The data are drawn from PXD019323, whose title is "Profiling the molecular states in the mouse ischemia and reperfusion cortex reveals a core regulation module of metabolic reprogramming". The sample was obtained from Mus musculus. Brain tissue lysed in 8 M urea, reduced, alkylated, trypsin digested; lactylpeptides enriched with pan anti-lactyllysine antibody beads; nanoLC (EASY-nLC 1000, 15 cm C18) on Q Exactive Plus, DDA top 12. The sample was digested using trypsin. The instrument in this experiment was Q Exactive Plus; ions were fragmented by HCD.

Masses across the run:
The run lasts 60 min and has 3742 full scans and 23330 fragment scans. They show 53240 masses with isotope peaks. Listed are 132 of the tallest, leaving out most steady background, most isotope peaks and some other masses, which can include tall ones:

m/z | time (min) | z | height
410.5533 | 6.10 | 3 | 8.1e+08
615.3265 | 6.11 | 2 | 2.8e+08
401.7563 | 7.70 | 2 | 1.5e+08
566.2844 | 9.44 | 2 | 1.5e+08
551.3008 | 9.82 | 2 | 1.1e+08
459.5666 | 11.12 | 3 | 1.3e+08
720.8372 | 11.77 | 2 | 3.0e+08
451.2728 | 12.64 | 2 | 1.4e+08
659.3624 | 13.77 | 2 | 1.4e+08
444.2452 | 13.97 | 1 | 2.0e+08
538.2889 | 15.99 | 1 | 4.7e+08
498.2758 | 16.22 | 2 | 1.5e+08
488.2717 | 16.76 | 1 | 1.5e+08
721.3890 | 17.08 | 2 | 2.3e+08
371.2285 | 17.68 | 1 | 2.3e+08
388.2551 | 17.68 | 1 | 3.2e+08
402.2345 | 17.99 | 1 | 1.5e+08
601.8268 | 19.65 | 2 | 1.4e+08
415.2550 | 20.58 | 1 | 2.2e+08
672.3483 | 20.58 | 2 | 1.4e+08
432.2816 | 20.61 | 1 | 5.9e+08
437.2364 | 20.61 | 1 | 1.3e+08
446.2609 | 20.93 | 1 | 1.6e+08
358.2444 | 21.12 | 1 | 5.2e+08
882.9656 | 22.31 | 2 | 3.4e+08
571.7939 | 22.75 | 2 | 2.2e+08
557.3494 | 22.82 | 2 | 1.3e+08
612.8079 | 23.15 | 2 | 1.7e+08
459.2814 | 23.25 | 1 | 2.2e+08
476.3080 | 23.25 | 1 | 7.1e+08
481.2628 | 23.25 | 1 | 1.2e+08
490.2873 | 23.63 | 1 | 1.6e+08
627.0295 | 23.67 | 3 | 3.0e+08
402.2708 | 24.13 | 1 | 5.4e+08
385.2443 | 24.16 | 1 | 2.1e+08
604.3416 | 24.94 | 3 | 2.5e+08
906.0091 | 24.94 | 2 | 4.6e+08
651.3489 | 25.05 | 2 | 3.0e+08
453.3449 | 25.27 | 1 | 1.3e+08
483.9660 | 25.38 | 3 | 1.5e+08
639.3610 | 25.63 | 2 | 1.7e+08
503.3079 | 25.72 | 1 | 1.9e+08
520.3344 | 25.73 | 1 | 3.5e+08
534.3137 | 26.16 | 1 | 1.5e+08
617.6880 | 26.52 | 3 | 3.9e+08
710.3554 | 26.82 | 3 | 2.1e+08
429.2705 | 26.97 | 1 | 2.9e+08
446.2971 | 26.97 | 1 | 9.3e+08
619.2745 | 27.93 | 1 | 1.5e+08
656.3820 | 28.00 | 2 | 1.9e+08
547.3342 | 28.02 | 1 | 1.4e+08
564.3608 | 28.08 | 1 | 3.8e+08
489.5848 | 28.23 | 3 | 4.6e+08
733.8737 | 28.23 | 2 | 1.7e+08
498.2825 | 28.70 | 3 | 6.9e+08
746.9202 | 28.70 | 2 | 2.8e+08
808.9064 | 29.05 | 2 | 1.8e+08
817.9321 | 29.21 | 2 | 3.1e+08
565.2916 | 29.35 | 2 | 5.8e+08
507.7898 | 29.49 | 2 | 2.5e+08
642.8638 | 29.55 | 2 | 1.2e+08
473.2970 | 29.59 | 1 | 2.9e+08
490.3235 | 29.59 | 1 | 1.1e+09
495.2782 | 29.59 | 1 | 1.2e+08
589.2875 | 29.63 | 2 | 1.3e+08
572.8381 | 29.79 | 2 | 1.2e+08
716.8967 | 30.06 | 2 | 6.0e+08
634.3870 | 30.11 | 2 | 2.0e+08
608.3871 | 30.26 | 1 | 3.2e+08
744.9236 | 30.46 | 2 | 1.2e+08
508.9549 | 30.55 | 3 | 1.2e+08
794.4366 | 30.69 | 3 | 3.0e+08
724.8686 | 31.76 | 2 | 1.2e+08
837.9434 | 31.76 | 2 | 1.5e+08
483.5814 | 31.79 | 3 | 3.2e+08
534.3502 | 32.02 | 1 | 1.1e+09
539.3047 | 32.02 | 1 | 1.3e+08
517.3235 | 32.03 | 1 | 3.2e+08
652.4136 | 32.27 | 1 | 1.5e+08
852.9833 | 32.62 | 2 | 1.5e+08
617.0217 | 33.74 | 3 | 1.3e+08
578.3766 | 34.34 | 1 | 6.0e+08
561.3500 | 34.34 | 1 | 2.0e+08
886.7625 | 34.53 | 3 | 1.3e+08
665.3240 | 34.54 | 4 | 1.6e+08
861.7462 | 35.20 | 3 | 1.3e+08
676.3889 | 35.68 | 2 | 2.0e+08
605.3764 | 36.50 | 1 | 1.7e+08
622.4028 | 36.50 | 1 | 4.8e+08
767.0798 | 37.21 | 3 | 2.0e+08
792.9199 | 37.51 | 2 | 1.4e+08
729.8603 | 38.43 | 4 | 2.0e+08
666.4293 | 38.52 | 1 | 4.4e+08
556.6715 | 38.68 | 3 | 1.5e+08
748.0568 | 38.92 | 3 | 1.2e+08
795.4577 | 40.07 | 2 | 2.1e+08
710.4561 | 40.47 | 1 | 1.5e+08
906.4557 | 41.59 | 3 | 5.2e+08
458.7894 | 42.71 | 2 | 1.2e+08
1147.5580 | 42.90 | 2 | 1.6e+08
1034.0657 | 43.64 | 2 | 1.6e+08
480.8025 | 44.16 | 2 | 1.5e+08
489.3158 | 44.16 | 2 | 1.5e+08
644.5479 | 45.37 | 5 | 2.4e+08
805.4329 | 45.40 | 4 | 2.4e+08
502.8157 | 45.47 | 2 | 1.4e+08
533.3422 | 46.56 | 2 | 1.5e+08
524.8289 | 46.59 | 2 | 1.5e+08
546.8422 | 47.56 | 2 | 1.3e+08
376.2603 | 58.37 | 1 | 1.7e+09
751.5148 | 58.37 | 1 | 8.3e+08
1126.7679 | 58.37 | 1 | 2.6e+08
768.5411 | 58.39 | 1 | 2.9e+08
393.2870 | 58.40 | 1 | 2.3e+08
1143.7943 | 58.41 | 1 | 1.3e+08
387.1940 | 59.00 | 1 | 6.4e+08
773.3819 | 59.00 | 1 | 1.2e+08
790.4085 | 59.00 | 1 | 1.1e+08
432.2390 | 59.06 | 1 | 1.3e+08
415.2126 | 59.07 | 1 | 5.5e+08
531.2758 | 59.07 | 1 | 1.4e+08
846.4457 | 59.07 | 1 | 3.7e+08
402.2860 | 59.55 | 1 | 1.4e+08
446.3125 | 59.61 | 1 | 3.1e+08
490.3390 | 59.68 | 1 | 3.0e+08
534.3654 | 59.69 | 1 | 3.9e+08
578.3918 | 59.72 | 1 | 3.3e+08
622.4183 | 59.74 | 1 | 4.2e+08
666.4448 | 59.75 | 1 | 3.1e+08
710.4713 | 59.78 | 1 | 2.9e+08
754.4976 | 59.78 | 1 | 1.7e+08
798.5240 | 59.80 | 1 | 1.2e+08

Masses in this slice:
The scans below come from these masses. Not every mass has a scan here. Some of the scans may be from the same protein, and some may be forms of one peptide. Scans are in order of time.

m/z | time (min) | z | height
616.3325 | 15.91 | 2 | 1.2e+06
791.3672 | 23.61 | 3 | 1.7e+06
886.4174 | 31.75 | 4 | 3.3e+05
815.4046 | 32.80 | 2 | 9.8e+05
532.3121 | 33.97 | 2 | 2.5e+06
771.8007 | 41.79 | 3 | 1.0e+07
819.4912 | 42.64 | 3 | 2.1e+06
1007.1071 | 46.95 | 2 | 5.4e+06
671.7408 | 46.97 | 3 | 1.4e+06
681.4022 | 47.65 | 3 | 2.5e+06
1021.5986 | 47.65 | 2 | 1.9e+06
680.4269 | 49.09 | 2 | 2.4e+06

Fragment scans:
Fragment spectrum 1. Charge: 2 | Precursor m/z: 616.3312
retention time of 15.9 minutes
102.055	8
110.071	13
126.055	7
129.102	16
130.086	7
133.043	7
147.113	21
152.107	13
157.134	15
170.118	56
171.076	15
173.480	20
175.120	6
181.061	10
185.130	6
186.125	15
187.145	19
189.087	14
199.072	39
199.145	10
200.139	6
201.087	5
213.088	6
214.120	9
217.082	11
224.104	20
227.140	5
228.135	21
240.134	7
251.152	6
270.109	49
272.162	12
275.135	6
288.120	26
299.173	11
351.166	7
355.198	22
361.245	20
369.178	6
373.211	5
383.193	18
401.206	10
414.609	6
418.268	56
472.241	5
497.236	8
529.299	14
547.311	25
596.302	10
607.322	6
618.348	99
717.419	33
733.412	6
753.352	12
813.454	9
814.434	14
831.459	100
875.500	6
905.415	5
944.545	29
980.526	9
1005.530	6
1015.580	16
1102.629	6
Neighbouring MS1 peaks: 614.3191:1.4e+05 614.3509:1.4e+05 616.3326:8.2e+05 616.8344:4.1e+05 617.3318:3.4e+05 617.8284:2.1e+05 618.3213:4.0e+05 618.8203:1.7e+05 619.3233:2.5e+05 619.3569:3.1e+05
First choice: ESAINVAEGK[hydroxyisobutyryl]K [90%]
Protein: Stomatin-like protein 2, mitochondrial (Stoml2, Q99JB2)
Ion assignments: 147.113 y1 | 361.245 y2 | 418.268 y3 | 547.311 y4 | 618.348 y5 | 717.419 y6 | 831.459 y7 | 944.545 y8 | 1015.580 y9 | 217.082 b2 | 288.120 b3 | 401.206 b4 | 129.102 y1-H2O | 130.086 y1-NH3 | 529.299 y4-H2O | 813.454 y7-H2O | 814.434 y7-NH3 | 199.072 b2-H2O | 270.109 b3-H2O | 383.193 b4-H2O | 497.236 b5-H2O | 596.302 b6-H2O | 102.055 a1 | 189.087 a2 | 373.211 a4 | 607.322 precursor-H2O++ | 157.134 AI-CO internal | 185.130 AI internal | 186.125 NV-CO internal | 200.139 IN-CO internal | 201.087 AE internal | 214.120 NV internal | 228.135 IN internal | 272.162 GK[hydroxyisobutyryl] internal | 299.173 AIN internal | 472.241 AEGK[hydroxyisobutyryl] internal

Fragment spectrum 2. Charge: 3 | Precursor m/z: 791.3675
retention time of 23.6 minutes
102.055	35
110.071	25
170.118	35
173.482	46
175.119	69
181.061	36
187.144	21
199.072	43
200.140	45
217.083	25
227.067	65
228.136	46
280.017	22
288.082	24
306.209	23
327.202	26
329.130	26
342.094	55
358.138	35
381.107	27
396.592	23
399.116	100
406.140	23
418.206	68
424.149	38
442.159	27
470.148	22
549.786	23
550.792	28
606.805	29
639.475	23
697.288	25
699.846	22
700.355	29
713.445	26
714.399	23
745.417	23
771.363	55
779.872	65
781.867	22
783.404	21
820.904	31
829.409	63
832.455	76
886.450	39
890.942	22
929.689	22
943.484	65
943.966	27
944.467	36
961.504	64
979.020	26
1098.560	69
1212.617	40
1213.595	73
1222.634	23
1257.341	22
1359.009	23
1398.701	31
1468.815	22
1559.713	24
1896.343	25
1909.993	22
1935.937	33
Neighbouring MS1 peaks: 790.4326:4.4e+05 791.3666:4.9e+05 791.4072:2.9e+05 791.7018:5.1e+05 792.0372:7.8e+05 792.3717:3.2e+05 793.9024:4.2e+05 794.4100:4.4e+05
First choice: EDDGANIVC[Carbamidomethyl]SVNHESLK[hydroxyisobutyryl]GADR [85%]
Protein: Cell adhesion molecule 3 (Cadm3, Q99N28)
Ion assignments: 175.119 y1 | 418.206 y4 | 745.417 y6 | 832.455 y7 | 961.504 y8 | 1098.560 y9 | 549.786 y9++ | 1212.617 y10 | 606.805 y10++ | 1398.701 y12 | 699.846 y12++ | 779.872 y13++ | 829.409 y14++ | 943.484 y8-H2O | 944.467 y8-NH3 | 771.363 y13-NH3++ | 820.904 y14-NH3++ | 227.067 b2-H2O | 342.094 b3-H2O | 399.116 b4-H2O | 470.148 b5-H2O | 697.288 b7-H2O | 102.055 a1 | 217.083 a2 | 200.140 NI-CO internal | 228.136 NI internal | 288.082 DDG internal | 327.202 NIV internal | 358.138 DGAN internal | 110.071 H immonium

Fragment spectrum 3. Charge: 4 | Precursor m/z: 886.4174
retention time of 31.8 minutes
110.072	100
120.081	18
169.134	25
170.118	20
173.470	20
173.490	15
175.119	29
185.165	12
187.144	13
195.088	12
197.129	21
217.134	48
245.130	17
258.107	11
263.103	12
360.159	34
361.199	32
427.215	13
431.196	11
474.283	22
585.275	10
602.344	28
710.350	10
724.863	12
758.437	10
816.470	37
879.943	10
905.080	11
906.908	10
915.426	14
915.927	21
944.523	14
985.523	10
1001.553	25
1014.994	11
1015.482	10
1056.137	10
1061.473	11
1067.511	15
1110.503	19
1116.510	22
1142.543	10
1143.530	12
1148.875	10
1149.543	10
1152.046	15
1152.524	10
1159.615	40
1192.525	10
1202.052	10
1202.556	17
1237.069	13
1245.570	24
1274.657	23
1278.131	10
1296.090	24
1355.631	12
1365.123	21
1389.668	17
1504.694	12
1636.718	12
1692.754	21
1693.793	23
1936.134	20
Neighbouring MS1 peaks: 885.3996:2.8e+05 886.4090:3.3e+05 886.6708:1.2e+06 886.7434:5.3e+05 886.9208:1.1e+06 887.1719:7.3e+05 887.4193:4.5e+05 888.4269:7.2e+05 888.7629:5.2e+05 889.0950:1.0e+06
First choice: VPFDAATLHTSTAMAAQHGMDDDGTGQK[hydroxyisobutyryl]QIWR [90%]
Protein: Gelsolin (Gsn, P13020)
Ion assignments: 175.119 y1 | 361.199 y2 | 474.283 y3 | 602.344 y4 | 816.470 y5 | 944.523 y6 | 1001.553 y7 | 1159.615 y9 | 1274.657 y10 | 1389.668 y11 | 1504.694 y12 | 1692.754 y14 | 915.426 y15++ | 1202.052 y21++ | 1245.570 y22++ | 1296.090 y23++ | 197.129 b2 | 1192.525 b23++ | 1061.473 b30+++ | 906.908 y15-NH3++ | 1237.069 y22-NH3++ | 1355.631 y24-H2O++ | 169.134 a2 | 195.088 HG internal | 217.134 PF-CO internal | 245.130 PF internal | 258.107 DAA internal | 263.103 FD internal | 360.159 PFD internal | 431.196 PFDA internal | 110.072 H immonium | 120.081 F immonium | 915.927 y15++ iso1 | 1202.556 y21++ iso1

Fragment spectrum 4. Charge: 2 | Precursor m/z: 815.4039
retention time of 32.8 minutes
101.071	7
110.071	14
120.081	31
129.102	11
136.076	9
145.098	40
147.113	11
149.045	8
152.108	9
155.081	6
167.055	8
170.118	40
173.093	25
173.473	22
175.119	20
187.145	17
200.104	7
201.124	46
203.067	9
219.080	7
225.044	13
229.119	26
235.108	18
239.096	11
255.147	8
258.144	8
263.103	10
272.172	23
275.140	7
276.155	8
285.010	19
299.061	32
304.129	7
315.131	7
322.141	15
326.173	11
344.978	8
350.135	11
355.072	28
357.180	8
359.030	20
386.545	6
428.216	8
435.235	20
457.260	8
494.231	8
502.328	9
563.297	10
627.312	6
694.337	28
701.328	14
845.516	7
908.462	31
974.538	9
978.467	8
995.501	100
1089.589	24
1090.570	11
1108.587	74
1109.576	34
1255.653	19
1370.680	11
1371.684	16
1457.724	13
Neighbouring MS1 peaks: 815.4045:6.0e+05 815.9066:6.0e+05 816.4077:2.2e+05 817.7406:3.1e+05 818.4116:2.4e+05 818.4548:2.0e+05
First choice: TASDFISK[hydroxyisobutyryl]MQYPR [90%]
Protein: Gelsolin (Gsn, P13020)
Ion assignments: 175.119 y1 | 272.172 y2 | 435.235 y3 | 563.297 y4 | 694.337 y5 | 908.462 y6 | 995.501 y7 | 1108.587 y8 | 1255.653 y9 | 1370.680 y10 | 1457.724 y11 | 173.093 b2 | 255.147 y2-NH3 | 978.467 y7-NH3 | 1090.570 y8-H2O | 155.081 b2-H2O | 145.098 a2 | 201.124 IS internal | 203.067 SD internal | 235.108 DF-CO internal | 263.103 DF internal | 350.135 SDF internal | 101.071 Q immonium | 120.081 F immonium | 136.076 Y immonium | 1371.684 y10 iso1

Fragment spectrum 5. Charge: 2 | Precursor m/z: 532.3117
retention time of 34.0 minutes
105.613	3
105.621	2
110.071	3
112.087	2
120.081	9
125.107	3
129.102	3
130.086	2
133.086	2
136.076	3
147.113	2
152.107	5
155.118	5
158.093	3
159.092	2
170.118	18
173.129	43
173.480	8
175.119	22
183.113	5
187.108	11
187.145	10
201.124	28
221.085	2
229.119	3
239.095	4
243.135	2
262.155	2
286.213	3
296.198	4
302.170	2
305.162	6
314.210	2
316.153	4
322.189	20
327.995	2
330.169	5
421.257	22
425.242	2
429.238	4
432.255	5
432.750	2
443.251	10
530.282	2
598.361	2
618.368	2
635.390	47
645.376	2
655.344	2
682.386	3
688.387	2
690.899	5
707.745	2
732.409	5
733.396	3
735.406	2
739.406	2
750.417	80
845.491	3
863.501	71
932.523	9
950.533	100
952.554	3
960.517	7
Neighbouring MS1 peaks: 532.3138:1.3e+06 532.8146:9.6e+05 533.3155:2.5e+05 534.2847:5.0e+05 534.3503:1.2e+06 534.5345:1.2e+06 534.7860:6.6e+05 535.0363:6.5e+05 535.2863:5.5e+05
First choice: LSLDK[hydroxyisobutyryl]VFR [90%]
Protein: Stomatin-like protein 2, mitochondrial (Stoml2, Q99JB2)
Ion assignments: 175.119 y1 | 322.189 y2 | 421.257 y3 | 635.390 y4 | 750.417 y5 | 863.501 y6 | 432.255 y6++ | 950.533 y7 | 201.124 b2 | 314.210 b3 | 429.238 b4 | 158.093 y1-NH3 | 305.162 y2-NH3 | 618.368 y4-NH3 | 732.409 y5-H2O | 733.396 y5-NH3 | 845.491 y6-H2O | 932.523 y7-H2O | 183.113 b2-H2O | 296.198 b3-H2O | 173.129 a2 | 286.213 a3 | 229.119 LD internal | 302.170 DK[hydroxyisobutyryl]-CO internal | 316.153 SLD internal | 330.169 DK[hydroxyisobutyryl] internal | 443.251 LDK[hydroxyisobutyryl] internal | 530.282 SLDK[hydroxyisobutyryl] internal | 112.087 R-NH3 immonium | 120.081 F immonium

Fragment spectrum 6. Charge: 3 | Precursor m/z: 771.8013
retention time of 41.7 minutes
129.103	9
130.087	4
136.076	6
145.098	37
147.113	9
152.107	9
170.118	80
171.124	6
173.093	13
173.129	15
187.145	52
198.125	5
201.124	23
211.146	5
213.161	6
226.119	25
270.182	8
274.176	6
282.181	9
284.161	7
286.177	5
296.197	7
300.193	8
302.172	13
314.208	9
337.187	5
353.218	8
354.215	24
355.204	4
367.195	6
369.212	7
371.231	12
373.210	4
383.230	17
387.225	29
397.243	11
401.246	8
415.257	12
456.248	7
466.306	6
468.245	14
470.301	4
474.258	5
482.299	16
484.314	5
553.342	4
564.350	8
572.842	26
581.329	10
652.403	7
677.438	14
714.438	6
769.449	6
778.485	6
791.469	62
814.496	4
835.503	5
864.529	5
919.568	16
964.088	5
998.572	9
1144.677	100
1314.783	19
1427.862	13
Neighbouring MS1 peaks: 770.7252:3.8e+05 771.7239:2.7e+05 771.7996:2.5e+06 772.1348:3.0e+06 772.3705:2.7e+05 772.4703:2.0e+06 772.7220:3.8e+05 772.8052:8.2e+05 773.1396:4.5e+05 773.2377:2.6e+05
First choice: TAK[hydroxyisobutyryl]SLVTVLGIPQKPIITGYK [90%]
Protein: Cell adhesion molecule 3 (Cadm3, Q99N28)
Ion assignments: 147.113 y1 | 367.195 y3 | 468.245 y4 | 581.329 y5 | 791.469 y7 | 919.568 y8 | 1144.677 y10 | 572.842 y10++ | 1314.783 y12 | 1427.862 y13 | 714.438 y13++ | 814.496 y15++ | 964.088 y18++ | 173.093 b2 | 387.225 b3 | 474.258 b4 | 129.103 y1-H2O | 130.087 y1-NH3 | 369.212 b3-H2O | 456.248 b4-H2O | 769.449 b7-H2O | 145.098 a2 | 173.129 SL-CO internal | 198.125 PQ-CO internal | 201.124 SL internal | 211.146 IP internal | 213.161 LV internal | 226.119 PQ internal | 270.182 VLG internal | 274.176 K[hydroxyisobutyryl]S-CO internal | 282.181 SLV-H2O internal | 284.161 K[hydroxyisobutyryl]S-H2O internal | 286.177 AK[hydroxyisobutyryl] internal | 296.197 LVT-H2O internal | 300.193 SLV internal | 302.172 K[hydroxyisobutyryl]S internal | 314.208 LVT internal | 354.215 PQK internal | 371.231 TVLG internal | 373.210 AK[hydroxyisobutyryl]S internal | 397.243 K[hydroxyisobutyryl]SL-H2O internal | 415.257 K[hydroxyisobutyryl]SL internal | 482.299 PIITG internal | 564.350 PQKPI internal | 677.438 PQKPII internal | 136.076 Y immonium

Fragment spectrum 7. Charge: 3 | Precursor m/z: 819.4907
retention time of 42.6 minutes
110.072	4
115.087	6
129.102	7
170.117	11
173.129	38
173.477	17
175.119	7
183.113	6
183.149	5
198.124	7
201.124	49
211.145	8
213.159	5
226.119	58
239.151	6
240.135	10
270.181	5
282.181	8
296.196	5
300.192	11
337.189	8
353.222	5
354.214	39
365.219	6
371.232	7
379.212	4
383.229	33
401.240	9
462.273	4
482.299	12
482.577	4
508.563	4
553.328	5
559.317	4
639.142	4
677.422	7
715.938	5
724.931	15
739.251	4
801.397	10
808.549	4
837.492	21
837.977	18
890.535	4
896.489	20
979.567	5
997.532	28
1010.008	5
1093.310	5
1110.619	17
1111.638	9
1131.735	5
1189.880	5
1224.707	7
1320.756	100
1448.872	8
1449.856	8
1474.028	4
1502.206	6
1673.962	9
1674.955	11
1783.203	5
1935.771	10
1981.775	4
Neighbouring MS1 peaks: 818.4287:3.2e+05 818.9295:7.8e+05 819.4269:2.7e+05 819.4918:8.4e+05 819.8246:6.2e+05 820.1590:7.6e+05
First choice: SLVTVLGIPQKPIITGYK[hydroxyisobutyryl]SSLR [85%]
Protein: Cell adhesion molecule 3 (Cadm3, Q99N28)
Ion assignments: 175.119 y1 | 462.273 y4 | 896.489 y7 | 997.532 y8 | 1110.619 y9 | 1320.756 y11 | 1448.872 y12 | 724.931 y12++ | 1673.962 y14 | 837.492 y14++ | 201.124 b2 | 300.192 b3 | 401.240 b4 | 183.113 b2-H2O | 282.181 b3-H2O | 383.229 b4-H2O | 482.299 b5-H2O | 173.129 a2 | 183.149 IP-CO internal | 198.124 PQ-CO internal | 211.145 IP internal | 213.159 LV internal | 226.119 PQ internal | 270.181 VLG internal | 354.214 PQK internal | 371.232 TVLG internal | 1674.955 y14 iso1

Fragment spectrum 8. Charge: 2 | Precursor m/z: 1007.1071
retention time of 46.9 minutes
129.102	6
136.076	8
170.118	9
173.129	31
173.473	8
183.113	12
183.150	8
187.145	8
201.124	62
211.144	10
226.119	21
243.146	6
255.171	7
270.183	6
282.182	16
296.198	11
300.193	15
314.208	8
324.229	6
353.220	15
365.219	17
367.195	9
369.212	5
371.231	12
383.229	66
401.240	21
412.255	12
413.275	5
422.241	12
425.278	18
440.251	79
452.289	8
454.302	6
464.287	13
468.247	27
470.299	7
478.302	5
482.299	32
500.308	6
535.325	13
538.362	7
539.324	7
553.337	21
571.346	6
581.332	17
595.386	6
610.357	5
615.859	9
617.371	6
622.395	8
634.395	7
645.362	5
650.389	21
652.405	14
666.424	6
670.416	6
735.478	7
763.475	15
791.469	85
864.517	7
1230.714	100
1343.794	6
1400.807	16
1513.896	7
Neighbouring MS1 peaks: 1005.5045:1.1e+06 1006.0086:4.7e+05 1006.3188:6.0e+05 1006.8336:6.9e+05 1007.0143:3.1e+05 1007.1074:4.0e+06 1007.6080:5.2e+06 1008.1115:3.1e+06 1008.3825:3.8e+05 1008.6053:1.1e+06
Against scan 6, the neutral mass is about 300.18 Da lighter. Shared peaks include that scan's y3, y4, y5 and y7.
First choice: SLVTVLGIPQK[hydroxyisobutyryl]PIITGYK [90%]
Protein: Cell adhesion molecule 3 (Cadm3, Q99N28)
Ion assignments: 367.195 y3 | 468.247 y4 | 581.332 y5 | 791.469 y7 | 1230.714 y10 | 615.859 y10++ | 1343.794 y11 | 1400.807 y12 | 1513.896 y13 | 201.124 b2 | 300.193 b3 | 401.240 b4 | 500.308 b5 | 670.416 b7 | 129.102 y1-H2O | 183.113 b2-H2O | 282.182 b3-H2O | 383.229 b4-H2O | 482.299 b5-H2O | 595.386 b6-H2O | 652.405 b7-H2O | 173.129 a2 | 183.150 IP-CO internal | 211.144 IP internal | 226.119 PQ internal | 270.183 VLG internal | 296.198 LVT-H2O internal | 314.208 LVT internal | 324.229 PII internal | 371.231 TVLG internal | 413.275 LVTV internal | 425.278 K[hydroxyisobutyryl]PI internal | 440.251 PQK[hydroxyisobutyryl] internal | 538.362 K[hydroxyisobutyryl]PII internal | 553.337 IPQK[hydroxyisobutyryl] internal | 645.362 PIITGY internal | 650.389 PQK[hydroxyisobutyryl]PI internal | 763.475 PQK[hydroxyisobutyryl]PII internal | 136.076 Y immonium

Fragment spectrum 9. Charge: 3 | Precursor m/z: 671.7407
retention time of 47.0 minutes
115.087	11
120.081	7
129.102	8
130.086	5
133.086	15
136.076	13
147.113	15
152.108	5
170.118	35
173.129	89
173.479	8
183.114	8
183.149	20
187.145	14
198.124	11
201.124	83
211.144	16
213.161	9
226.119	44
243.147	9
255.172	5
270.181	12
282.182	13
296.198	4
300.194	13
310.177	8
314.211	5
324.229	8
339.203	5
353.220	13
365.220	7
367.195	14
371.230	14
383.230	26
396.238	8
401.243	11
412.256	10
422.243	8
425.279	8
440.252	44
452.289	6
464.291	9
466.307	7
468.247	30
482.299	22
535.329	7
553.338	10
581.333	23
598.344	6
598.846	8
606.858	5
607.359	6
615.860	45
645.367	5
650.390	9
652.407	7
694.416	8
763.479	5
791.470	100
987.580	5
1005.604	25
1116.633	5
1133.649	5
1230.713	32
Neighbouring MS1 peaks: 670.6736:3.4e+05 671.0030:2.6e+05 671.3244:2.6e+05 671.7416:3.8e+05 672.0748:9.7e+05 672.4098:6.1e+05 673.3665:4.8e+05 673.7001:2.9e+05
Same neutral mass as scan 8, in a different charge state and at about the same time. The peaks in common include that scan's b3, b4, y3, y4, y5, y7, y10 and y10++.
First choice: SLVTVLGIPQK[hydroxyisobutyryl]PIITGYK [90%]
Protein: Cell adhesion molecule 3 (Cadm3, Q99N28)
Ion assignments: 147.113 y1 | 310.177 y2 | 367.195 y3 | 468.247 y4 | 581.333 y5 | 694.416 y6 | 791.470 y7 | 396.238 y7++ | 1005.604 y8 | 1230.713 y10 | 615.860 y10++ | 201.124 b2 | 300.194 b3 | 401.243 b4 | 129.102 y1-H2O | 130.086 y1-NH3 | 1116.633 y9-NH3 | 606.858 y10-H2O++ | 183.114 b2-H2O | 282.182 b3-H2O | 383.230 b4-H2O | 482.299 b5-H2O | 652.407 b7-H2O | 173.129 a2 | 183.149 IP-CO internal | 198.124 PQ-CO internal | 211.144 IP internal | 213.161 LV internal | 226.119 PQ internal | 270.181 VLG internal | 296.198 LVT-H2O internal | 314.211 LVT internal | 324.229 PII internal | 339.203 IPQ internal | 371.230 TVLG internal | 425.279 K[hydroxyisobutyryl]PI internal | 440.252 PQK[hydroxyisobutyryl] internal | 553.338 IPQK[hydroxyisobutyryl] internal | 645.367 PIITGY internal | 650.390 PQK[hydroxyisobutyryl]PI internal | 763.479 PQK[hydroxyisobutyryl]PII internal | 136.076 Y immonium | 607.359 y10-H2O++ iso1

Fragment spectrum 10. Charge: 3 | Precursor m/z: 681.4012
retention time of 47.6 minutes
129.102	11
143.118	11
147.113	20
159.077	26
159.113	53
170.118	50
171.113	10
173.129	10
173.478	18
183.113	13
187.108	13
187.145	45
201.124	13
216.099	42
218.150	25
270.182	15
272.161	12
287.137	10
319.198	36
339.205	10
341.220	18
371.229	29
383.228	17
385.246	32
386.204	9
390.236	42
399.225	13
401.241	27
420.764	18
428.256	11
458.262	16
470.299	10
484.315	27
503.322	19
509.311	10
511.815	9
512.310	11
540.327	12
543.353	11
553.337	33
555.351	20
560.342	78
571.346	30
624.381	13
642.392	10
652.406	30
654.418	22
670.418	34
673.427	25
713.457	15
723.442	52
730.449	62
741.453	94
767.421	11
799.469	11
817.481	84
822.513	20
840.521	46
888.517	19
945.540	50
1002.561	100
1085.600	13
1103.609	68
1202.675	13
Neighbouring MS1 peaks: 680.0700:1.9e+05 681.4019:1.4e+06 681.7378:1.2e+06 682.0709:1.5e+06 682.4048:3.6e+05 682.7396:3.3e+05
First choice: SVK[hydroxyisobutyryl]GLVAVVTGGASGLGLATAK [90%]
Protein: 3-hydroxyacyl-CoA dehydrogenase type-2 (Hsd17b10, A2AFQ2)
Ion assignments: 147.113 y1 | 218.150 y2 | 319.198 y3 | 390.236 y4 | 503.322 y5 | 560.342 y6 | 673.427 y7 | 730.449 y8 | 817.481 y9 | 888.517 y10 | 945.540 y11 | 1002.561 y12 | 1103.609 y13 | 1202.675 y14 | 187.108 b2 | 401.241 b3 | 201.124 b3++ | 458.262 b4 | 571.346 b5 | 670.418 b6 | 741.453 b7 | 371.229 b7++ | 840.521 b8 | 420.764 b8++ | 470.299 b9++ | 129.102 y1-H2O | 272.161 y6-NH3++ | 799.469 y9-H2O | 1085.600 y13-H2O | 383.228 b3-H2O | 553.337 b5-H2O | 652.406 b6-H2O | 723.442 b7-H2O | 822.513 b8-H2O | 511.815 b10-H2O++ | 512.310 b10-NH3++ | 540.327 b11-H2O++ | 159.113 a2 | 543.353 a5 | 713.457 a7 | 143.118 GL-CO internal | 159.077 TG internal | 171.113 GL internal | 216.099 TGG internal | 270.182 GLV internal | 287.137 TGGA internal | 341.220 GLVA internal | 385.246 K[hydroxyisobutyryl]GL internal | 484.315 VK[hydroxyisobutyryl]GL internal

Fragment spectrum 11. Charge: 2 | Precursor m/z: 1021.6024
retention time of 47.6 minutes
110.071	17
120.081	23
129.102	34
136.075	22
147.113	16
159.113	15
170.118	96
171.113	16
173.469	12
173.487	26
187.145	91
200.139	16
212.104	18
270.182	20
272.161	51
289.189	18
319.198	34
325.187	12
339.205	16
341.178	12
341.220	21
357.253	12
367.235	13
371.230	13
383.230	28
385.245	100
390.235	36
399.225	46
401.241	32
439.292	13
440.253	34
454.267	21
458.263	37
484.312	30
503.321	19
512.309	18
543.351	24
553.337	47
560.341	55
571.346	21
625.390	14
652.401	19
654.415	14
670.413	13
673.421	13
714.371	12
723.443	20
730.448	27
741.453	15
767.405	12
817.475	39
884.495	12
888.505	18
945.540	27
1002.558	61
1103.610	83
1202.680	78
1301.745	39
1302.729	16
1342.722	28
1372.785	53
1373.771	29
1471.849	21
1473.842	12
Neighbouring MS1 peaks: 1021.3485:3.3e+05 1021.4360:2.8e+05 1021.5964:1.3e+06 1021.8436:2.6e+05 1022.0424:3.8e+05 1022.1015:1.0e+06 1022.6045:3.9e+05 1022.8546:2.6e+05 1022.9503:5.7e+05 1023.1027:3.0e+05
Same neutral mass as scan 10, in a different charge state and at about the same time. The peaks in common include scan 10's y7, y8, y9, y10, y11, y12, y13 and y14.
First choice: SVK[hydroxyisobutyryl]GLVAVVTGGASGLGLATAK [90%]
Protein: 3-hydroxyacyl-CoA dehydrogenase type-2 (Hsd17b10, A2AFQ2)
Ion assignments: 147.113 y1 | 319.198 y3 | 390.235 y4 | 503.321 y5 | 560.341 y6 | 673.421 y7 | 730.448 y8 | 817.475 y9 | 888.505 y10 | 945.540 y11 | 1002.558 y12 | 1103.610 y13 | 1202.680 y14 | 1301.745 y15 | 1372.785 y16 | 1471.849 y17 | 401.241 b3 | 458.263 b4 | 571.346 b5 | 670.413 b6 | 741.453 b7 | 129.102 y1-H2O | 200.139 y2-H2O | 383.230 b3-H2O | 440.253 b4-H2O | 553.337 b5-H2O | 652.401 b6-H2O | 723.443 b7-H2O | 159.113 a2 | 543.351 a5 | 171.113 GL internal | 270.182 GLV internal | 272.161 K[hydroxyisobutyryl]G internal | 341.220 GLVA internal | 371.230 VK[hydroxyisobutyryl]G internal | 385.245 K[hydroxyisobutyryl]GL internal | 484.312 VK[hydroxyisobutyryl]GL internal

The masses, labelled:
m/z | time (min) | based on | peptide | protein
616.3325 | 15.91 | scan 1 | ESAINVAEGK[hydroxyisobutyryl]K | Stoml2
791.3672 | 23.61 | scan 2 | EDDGANIVC[Carbamidomethyl]SVNHESLK[hydroxyisobutyryl]GADR | Cadm3
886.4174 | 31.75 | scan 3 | VPFDAATLHTSTAMAAQHGMDDDGTGQK[hydroxyisobutyryl]QIWR | Gsn
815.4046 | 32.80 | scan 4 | TASDFISK[hydroxyisobutyryl]MQYPR | Gsn
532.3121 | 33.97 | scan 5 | LSLDK[hydroxyisobutyryl]VFR | Stoml2
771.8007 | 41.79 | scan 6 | TAK[hydroxyisobutyryl]SLVTVLGIPQKPIITGYK | Cadm3
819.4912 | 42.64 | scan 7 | SLVTVLGIPQKPIITGYK[hydroxyisobutyryl]SSLR | Cadm3
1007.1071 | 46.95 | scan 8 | SLVTVLGIPQK[hydroxyisobutyryl]PIITGYK | Cadm3
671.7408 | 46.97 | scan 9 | SLVTVLGIPQK[hydroxyisobutyryl]PIITGYK | Cadm3
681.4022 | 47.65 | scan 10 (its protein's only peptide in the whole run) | SVK[hydroxyisobutyryl]GLVAVVTGGASGLGLATAK | Hsd17b10 (rests on one peptide)
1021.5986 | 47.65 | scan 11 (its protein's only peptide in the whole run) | SVK[hydroxyisobutyryl]GLVAVVTGGASGLGLATAK | Hsd17b10 (rests on one peptide)
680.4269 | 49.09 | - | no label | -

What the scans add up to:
- Scans 1 and 5: 2 peptides of Stomatin-like protein 2, mitochondrial (Stoml2, Q99JB2). These scans cover residues 141-148 and 212-222 of its 353 residues.
- Scans 2, 6, 7, 8 and 9: 4 peptides of Cell adhesion molecule 3 (Cadm3, Q99N28). These scans cover residues 117-141 and 199-219 of its 396 residues.
- Scans 3 and 4: 2 peptides of Gelsolin (Gsn, P13020). These scans cover residues 359-371 and 418-449 of its 780 residues.